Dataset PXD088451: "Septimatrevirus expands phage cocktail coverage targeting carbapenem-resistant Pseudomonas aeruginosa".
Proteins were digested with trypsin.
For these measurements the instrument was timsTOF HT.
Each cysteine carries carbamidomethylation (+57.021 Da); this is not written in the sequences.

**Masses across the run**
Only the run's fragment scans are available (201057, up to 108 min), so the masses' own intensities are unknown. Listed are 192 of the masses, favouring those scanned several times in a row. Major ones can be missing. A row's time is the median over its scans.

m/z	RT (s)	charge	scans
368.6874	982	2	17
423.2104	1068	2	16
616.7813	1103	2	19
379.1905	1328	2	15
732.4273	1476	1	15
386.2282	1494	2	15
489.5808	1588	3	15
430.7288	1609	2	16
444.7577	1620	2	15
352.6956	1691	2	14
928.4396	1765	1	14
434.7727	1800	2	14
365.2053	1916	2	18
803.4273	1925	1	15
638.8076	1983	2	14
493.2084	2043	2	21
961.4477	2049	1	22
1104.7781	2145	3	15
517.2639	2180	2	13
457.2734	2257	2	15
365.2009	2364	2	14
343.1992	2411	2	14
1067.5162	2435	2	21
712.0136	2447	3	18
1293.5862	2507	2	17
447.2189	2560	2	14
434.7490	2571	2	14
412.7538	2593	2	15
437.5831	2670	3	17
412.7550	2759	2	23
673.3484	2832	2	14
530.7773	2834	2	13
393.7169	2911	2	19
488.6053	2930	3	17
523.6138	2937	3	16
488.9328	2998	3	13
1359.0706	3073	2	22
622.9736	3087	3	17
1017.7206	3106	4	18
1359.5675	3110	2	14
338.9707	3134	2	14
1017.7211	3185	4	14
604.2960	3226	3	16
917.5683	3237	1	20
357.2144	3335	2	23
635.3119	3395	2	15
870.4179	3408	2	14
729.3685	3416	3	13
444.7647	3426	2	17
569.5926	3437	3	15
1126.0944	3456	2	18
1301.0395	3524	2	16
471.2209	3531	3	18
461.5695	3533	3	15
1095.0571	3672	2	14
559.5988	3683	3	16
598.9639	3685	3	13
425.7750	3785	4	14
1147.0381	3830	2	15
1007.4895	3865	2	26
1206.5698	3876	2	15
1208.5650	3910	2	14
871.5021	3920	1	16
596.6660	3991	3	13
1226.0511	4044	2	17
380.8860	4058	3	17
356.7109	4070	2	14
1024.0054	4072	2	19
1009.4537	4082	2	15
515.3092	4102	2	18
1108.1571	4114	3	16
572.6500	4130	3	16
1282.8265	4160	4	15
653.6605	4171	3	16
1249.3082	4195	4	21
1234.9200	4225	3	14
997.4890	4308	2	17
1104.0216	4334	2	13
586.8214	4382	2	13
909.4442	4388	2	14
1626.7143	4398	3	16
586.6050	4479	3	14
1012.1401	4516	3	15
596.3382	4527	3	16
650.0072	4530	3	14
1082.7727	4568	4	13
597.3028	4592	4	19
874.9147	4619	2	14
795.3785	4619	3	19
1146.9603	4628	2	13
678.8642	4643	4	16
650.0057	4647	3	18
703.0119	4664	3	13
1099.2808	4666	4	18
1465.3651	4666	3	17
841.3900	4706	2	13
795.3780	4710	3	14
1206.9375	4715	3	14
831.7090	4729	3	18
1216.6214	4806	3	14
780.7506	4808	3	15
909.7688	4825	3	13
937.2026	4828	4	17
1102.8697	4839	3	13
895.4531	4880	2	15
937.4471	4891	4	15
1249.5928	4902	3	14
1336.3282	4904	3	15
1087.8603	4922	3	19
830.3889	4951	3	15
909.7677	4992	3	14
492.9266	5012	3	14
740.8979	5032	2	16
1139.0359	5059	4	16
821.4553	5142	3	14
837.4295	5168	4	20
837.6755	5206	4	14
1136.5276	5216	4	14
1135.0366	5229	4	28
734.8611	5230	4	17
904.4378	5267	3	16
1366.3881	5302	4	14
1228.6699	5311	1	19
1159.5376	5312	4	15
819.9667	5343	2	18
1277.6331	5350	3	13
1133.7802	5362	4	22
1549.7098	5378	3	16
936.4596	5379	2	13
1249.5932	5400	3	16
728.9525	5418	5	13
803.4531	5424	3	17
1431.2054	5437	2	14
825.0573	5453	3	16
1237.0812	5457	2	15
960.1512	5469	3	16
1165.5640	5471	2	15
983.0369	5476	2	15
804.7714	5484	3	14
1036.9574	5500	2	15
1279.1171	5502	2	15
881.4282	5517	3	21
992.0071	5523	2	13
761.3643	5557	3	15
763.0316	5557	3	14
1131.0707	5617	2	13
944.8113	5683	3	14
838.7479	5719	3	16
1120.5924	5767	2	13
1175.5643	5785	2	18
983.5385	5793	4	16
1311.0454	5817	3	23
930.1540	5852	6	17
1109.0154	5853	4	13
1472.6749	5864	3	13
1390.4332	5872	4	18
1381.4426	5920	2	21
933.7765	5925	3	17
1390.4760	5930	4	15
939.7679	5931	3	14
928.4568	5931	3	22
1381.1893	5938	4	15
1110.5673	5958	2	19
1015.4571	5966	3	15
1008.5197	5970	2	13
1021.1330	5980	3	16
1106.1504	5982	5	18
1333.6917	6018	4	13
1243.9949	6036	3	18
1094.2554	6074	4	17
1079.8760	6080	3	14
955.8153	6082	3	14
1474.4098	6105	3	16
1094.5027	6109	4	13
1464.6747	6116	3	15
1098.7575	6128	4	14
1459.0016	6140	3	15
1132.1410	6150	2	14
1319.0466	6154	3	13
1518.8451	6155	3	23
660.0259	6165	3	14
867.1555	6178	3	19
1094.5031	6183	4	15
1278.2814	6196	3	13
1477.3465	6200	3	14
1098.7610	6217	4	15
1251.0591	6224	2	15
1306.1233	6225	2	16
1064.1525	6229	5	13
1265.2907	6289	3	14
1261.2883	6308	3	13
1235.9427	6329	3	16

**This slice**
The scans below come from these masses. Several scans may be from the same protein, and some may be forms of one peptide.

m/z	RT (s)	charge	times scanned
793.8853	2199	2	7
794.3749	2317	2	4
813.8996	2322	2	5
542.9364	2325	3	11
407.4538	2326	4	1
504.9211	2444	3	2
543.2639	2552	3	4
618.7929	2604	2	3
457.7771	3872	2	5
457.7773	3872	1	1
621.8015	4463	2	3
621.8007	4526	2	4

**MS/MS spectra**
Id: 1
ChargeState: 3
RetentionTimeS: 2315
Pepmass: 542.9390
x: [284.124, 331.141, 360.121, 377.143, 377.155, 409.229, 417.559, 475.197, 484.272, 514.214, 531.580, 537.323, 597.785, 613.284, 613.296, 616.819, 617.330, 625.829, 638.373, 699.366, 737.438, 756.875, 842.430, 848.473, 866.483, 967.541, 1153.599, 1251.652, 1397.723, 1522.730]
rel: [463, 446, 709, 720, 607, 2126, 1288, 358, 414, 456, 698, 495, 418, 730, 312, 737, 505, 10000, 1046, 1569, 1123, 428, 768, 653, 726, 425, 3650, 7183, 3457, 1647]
Match: NDFPGETEVTKPHR - very strong
Source protein: Phage protein (A0A6M4B773, Pseudomonas phage Epa15)
Annotation:
284.124	internal-PGE
360.121	b3-NH3
377.143	b3
409.229	y3
484.272	y8^2+
514.214	internal-PGETE
537.323	y4
613.284	internal-PGETEV
616.819	y11-H2O^2+
625.829	y11^2+
638.373	y5
699.366	y12^2+
737.438	y6
756.875	y13^2+
848.473	y7-H2O
866.483	y7
967.541	y8
1153.599	y10
1397.723	y12

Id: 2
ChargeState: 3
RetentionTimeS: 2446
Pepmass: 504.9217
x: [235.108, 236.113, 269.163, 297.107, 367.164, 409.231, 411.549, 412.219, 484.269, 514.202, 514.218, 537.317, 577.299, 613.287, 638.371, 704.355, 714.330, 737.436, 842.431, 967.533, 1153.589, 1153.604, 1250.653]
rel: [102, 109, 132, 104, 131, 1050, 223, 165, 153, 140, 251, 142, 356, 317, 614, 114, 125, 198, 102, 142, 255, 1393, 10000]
Relative to scan 1, the neutral mass is about 114.05 Da lighter. Recurring here: that scan's y3, y4, y5, y6, y8, y8^2+ and y10.
Match: DFPGETEVTKPHR - very strong
Source protein: Phage protein (A0A6M4B773, Pseudomonas phage Epa15)
Annotation:
235.108	a2
269.163	y4^2+
409.231	y3
484.269	y8^2+
537.317	y4
577.299	y10^2+
638.371	y5
737.436	y6
967.533	y8
1153.589	y10
1250.653	y11

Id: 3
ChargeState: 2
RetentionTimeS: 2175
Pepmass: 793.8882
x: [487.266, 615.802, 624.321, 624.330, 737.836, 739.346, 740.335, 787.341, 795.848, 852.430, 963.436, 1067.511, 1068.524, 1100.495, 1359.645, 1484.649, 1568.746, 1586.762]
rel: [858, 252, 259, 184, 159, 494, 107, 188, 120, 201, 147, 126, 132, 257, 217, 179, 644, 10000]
Match: LNEYGGTIDHPGGTR - very strong
Source protein: Phage protein (A0A6M4B773, Pseudomonas phage Epa15)
Annotation:
487.266	y5
615.802	y12^2+
624.321	y6
739.346	y7
852.430	y8
963.436	b9
1067.511	y11
1100.495	b10
1359.645	y13
1586.762	precursor

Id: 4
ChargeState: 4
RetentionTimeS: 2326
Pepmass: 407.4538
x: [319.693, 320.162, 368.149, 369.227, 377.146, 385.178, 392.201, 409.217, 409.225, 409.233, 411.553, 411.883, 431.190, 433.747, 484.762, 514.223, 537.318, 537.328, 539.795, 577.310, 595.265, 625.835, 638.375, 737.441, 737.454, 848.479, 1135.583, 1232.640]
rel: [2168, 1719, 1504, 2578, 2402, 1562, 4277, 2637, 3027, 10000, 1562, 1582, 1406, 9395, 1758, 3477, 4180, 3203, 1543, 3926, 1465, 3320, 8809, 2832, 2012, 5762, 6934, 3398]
Same neutral mass as scan 1, at another charge and at about the same time. Shared peaks include scan 1's b3, y3, y4, y5, y6 and y11^2+.
Match: NDFPGETEVTKPHR - very strong
Source protein: Phage protein (A0A6M4B773, Pseudomonas phage Epa15)
Annotation:
319.693	y5^2+
369.227	y6^2+
377.146	b3
392.201	y3-NH3
409.233	y3
433.747	y7^2+
537.328	y4
539.795	y9-H2O^2+
577.310	y10^2+
625.835	y11^2+
638.375	y5
737.441	y6
848.479	y7-H2O
1135.583	y10-H2O
1232.640	y11-H2O

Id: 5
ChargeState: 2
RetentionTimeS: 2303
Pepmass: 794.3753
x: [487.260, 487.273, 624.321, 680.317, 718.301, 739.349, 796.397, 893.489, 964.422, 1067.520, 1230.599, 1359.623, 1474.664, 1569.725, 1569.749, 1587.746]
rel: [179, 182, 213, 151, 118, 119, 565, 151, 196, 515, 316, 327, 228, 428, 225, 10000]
Compared with scan 3, this peptide measures about 0.97 Da heavier. Recurring here: scan 3's y5, y6, y7, y11 and y13. Moved by the same mass: scan 3's b9 to 964.422.
Match: LN[Deamidated]EYGGTIDHPGGTR - very strong
Source protein: Phage protein (A0A6M4B773, Pseudomonas phage Epa15)
Annotation:
487.260	y5
624.321	y6
680.317	y13^2+
718.301	b7-H2O
739.349	y7
964.422	b9
1067.520	y11
1230.599	y12
1359.623	y13
1474.664	y14
1587.746	precursor

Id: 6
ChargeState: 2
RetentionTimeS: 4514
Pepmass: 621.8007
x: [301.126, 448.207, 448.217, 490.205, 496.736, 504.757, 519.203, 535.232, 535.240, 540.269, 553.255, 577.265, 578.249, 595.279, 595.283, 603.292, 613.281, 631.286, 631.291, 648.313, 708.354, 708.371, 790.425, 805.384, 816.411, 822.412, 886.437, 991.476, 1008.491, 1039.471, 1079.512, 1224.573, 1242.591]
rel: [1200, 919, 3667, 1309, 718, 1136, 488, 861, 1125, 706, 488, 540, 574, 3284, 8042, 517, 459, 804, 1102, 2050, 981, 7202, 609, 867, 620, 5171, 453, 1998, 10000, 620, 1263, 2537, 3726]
Match: YAWNLFSADR - very strong
Source protein: Phage protein (A0A6M4B773, Pseudomonas phage Epa15)
Annotation:
448.217	y4
504.757	y8^2+
535.232	b4
540.269	y9^2+
595.283	y5
613.281	precursor-NH3^2+
631.286	b5-NH3
648.313	b5
708.371	y6
805.384	y7-NH3
822.412	y7
991.476	y8-NH3
1008.491	y8
1242.591	precursor

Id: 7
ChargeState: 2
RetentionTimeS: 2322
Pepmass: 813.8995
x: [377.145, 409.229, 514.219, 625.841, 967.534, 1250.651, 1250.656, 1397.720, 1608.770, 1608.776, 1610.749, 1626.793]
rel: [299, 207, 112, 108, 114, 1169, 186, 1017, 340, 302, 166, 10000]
The same neutral mass as scan 1, at another charge and at about the same time. Shared peaks include that scan's b3, y3, y8 and y12.
Match: NDFPGETEVTKPHR - strong
Source protein: Phage protein (A0A6M4B773, Pseudomonas phage Epa15)
Annotation:
377.145	b3
409.229	y3
967.534	y8
1250.651	y11
1397.720	y12
1626.793	precursor

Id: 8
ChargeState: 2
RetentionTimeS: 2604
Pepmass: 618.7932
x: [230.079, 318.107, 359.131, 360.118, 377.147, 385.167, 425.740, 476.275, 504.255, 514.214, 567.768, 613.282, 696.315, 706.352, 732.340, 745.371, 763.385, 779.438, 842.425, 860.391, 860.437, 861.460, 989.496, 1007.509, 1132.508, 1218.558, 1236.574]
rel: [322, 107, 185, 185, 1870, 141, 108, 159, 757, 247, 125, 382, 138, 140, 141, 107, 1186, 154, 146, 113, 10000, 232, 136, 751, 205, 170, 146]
Compared with scan 7, the neutral mass is about 390.21 Da lighter. Recurring here: scan 7's b3. Shifted by that mass: scan 7's y11 to 860.437 (y8 here), y12 to 1007.509 (y9 here).
Match: NDFPGETEVTK - very strong
Source protein: Phage protein (A0A6M4B773, Pseudomonas phage Epa15)
Annotation:
230.079	b2
359.131	b3-H2O
360.118	b3-NH3
377.147	b3
476.275	y4
504.255	y9^2+
514.214	internal-PGETE
613.282	internal-PGETEV
706.352	y6
745.371	y7-H2O
763.385	y7
842.425	y8-H2O
860.437	y8
989.496	y9-H2O
1007.509	y9
1236.574	precursor

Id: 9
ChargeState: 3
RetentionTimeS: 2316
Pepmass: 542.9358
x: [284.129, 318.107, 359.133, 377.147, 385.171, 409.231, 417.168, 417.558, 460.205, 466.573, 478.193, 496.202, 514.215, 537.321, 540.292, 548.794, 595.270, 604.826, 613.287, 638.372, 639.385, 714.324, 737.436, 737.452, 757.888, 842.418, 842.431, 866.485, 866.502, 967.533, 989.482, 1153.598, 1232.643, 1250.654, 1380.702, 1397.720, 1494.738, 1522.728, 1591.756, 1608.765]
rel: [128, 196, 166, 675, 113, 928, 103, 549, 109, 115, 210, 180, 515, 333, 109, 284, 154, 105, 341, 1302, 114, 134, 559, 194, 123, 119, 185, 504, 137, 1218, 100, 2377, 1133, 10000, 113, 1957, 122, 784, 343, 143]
The same neutral mass as scan 4, in a different charge state and at about the same time. The peaks in common include scan 4's b3, y3, y4, y5 and y6.
Match: NDFPGETEVTKPHR - very strong
Source protein: Phage protein (A0A6M4B773, Pseudomonas phage Epa15)
Annotation:
359.133	b3-H2O
377.147	b3
385.171	internal-PGET
409.231	y3
417.558	y11^3+
514.215	internal-PGETE
537.321	y4
548.794	y9^2+
613.287	internal-PGETEV
638.372	y5
737.436	y6
866.485	y7
967.533	y8
1153.598	y10
1232.643	y11-H2O
1250.654	y11
1380.702	y12-NH3
1397.720	y12
1494.738	y13-H2O

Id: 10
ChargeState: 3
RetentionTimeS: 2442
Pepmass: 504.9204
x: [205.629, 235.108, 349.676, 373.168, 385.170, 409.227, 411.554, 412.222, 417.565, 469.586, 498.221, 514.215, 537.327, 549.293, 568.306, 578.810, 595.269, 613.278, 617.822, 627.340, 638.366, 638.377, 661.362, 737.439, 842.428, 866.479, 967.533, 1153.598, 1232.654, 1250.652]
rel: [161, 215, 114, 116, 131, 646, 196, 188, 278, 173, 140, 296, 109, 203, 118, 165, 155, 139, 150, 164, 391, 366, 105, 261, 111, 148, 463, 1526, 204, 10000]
Same precursor as scan 2 and at about the same time. Recurring here: that scan's y3, y4, y5, y6, y8, y10 and y11.
Match: DFPGETEVTKPHR - very strong
Source protein: Phage protein (A0A6M4B773, Pseudomonas phage Epa15)
Annotation:
235.108	a2
385.170	internal-PGET
409.227	y3
514.215	internal-PGETE
537.327	y4
568.306	y10-H2O^2+
638.377	y5
737.439	y6
866.479	y7
967.533	y8
1153.598	y10
1232.654	y11-H2O
1250.652	y11

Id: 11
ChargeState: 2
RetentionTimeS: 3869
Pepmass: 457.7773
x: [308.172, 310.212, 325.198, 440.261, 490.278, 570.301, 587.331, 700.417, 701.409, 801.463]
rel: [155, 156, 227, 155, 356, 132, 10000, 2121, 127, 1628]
Match: ITIPARPF - very strong
Source protein: Phage protein (A0A6M4B773, Pseudomonas phage Epa15)
Annotation:
310.212	b3-H2O
325.198	internal-PAR
490.278	y4
570.301	y5-NH3
587.331	y5
700.417	y6
801.463	y7

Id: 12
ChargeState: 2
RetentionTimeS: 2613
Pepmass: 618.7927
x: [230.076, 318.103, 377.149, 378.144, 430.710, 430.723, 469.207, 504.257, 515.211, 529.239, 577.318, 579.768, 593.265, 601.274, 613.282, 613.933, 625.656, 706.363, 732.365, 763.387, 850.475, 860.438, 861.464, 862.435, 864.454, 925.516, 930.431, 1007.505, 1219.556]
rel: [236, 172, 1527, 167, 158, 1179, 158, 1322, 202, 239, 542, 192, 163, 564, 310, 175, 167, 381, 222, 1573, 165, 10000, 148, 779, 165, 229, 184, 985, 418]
Same precursor as scan 8 and at about the same time. Recurring here: scan 8's b2, b3, y6, y7, y8, y9 and y9^2+.
Match: NDFPGETEVTK - very strong
Source protein: Phage protein (A0A6M4B773, Pseudomonas phage Epa15)
Annotation:
230.076	b2
377.149	b3
430.723	y8^2+
504.257	y9^2+
577.318	y5
613.282	internal-PGETEV
706.363	y6
763.387	y7
860.438	y8
1007.505	y9

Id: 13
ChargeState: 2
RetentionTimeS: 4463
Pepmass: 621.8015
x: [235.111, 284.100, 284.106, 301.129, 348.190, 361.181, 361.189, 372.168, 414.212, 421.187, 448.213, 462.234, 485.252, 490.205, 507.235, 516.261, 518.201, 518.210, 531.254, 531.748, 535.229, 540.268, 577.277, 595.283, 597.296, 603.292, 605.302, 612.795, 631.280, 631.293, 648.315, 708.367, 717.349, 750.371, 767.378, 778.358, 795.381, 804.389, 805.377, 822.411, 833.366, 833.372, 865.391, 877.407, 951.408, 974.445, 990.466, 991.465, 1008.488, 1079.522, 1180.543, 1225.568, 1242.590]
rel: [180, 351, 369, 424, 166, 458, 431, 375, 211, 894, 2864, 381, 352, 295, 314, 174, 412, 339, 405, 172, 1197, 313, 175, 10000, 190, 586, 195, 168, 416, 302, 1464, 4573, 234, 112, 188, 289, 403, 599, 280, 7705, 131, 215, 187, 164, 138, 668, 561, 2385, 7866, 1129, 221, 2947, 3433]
Same precursor as scan 6. Recurring here: scan 6's b4, b5, y4, y5, y6, y7, y8 and y9^2+.
Match: YAWNLFSADR - very strong
Source protein: Phage protein (A0A6M4B773, Pseudomonas phage Epa15)
Annotation:
235.111	b2
301.129	internal-WN
348.190	internal-LFS
361.181	y3
372.168	internal-AWN
414.212	internal-WNL
421.187	b3
448.213	y4
462.234	internal-NLFS
485.252	internal-AWNL
507.235	a4
518.201	b4-NH3
531.254	y9-H2O^2+
531.748	y9-NH3^2+
535.229	b4
540.268	y9^2+
577.277	y5-H2O
595.283	y5
612.795	precursor-H2O^2+
631.293	b5-NH3
648.315	b5
708.367	y6
778.358	b6-NH3
795.381	b6
804.389	y7-H2O
805.377	y7-NH3
822.411	y7
865.391	b7-NH3
990.466	y8-H2O
991.465	y8-NH3
1008.488	y8
1079.522	y9
1242.590	precursor

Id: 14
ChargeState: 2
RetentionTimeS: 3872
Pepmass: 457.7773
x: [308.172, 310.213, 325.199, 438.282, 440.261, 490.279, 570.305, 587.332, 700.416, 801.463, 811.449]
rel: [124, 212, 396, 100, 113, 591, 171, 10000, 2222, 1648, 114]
The same precursor as scan 11 and at about the same time. Recurring here: that scan's y4, y5, y6 and y7.
Match: ITIPARPF - very strong
Source protein: Phage protein (A0A6M4B773, Pseudomonas phage Epa15)
Annotation:
310.213	b3-H2O
325.199	internal-PAR
438.282	internal-IPAR
490.279	y4
570.305	y5-NH3
587.332	y5
700.416	y6
801.463	y7

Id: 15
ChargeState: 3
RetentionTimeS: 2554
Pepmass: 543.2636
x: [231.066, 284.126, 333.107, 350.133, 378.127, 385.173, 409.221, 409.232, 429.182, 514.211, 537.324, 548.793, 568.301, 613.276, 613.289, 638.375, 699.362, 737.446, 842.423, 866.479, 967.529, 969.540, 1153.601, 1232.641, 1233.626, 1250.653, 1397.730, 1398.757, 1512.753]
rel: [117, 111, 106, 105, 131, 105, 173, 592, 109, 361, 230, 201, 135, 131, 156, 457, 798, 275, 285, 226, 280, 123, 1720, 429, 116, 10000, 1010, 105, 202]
Relative to scan 1, the neutral mass is about 0.97 Da heavier. Recurring here: that scan's y4, y5, y6, y7, y8, y10, y12 and y12^2+. Moved by the same mass: scan 1's b3 to 378.127.
Match: N[Deamidated]DFPGETEVTKPHR - strong
Source protein: Phage protein (A0A6M4B773, Pseudomonas phage Epa15)
Annotation:
231.066	b2
284.126	internal-PGE
350.133	a3
378.127	b3
385.173	internal-PGET
409.232	y3
537.324	y4
548.793	y9^2+
568.301	y10-H2O^2+
613.289	internal-PGETEV
638.375	y5
699.362	y12^2+
737.446	y6
866.479	y7
967.529	y8
1153.601	y10
1232.641	y11-H2O
1233.626	y11-NH3
1250.653	y11
1397.730	y12
1512.753	y13

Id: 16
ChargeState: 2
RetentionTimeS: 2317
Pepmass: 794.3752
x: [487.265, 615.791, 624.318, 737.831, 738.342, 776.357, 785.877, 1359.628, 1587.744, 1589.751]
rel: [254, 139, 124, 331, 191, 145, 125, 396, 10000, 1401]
Same precursor as scan 5 and at about the same time. The peaks in common include that scan's y5, y6 and y13.
Match: LN[Deamidated]EYGGTIDHPGGTR - strong
Source protein: Phage protein (A0A6M4B773, Pseudomonas phage Epa15)
Annotation:
487.265	y5
615.791	y12^2+
624.318	y6
737.831	y14^2+
1359.628	y13
1587.744	precursor

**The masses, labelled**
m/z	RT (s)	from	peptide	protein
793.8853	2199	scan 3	LNEYGGTIDHPGGTR	Phage protein (A0A6M4B773)
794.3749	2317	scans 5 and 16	LN[Deamidated]EYGGTIDHPGGTR	Phage protein (A0A6M4B773)
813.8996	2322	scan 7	NDFPGETEVTKPHR	Phage protein (A0A6M4B773)
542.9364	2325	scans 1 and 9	NDFPGETEVTKPHR	Phage protein (A0A6M4B773)
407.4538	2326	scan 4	NDFPGETEVTKPHR	Phage protein (A0A6M4B773)
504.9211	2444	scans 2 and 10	DFPGETEVTKPHR	Phage protein (A0A6M4B773)
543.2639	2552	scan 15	N[Deamidated]DFPGETEVTKPHR	Phage protein (A0A6M4B773)
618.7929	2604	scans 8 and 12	NDFPGETEVTK	Phage protein (A0A6M4B773)
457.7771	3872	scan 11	ITIPARPF	Phage protein (A0A6M4B773)
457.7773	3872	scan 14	ITIPARPF	Phage protein (A0A6M4B773)
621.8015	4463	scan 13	YAWNLFSADR	Phage protein (A0A6M4B773)
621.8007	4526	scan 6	YAWNLFSADR	Phage protein (A0A6M4B773)

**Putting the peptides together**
- Scans 1, 2, 3, 4, 5, 6, 7, 8, 9, 10, 11, 12, 13, 14, 15 and 16: 6 peptides of Phage protein (A0A6M4B773, Pseudomonas phage Epa15). These scans cover residues 53-67, 86-107 and 110-119 of its 193 residues.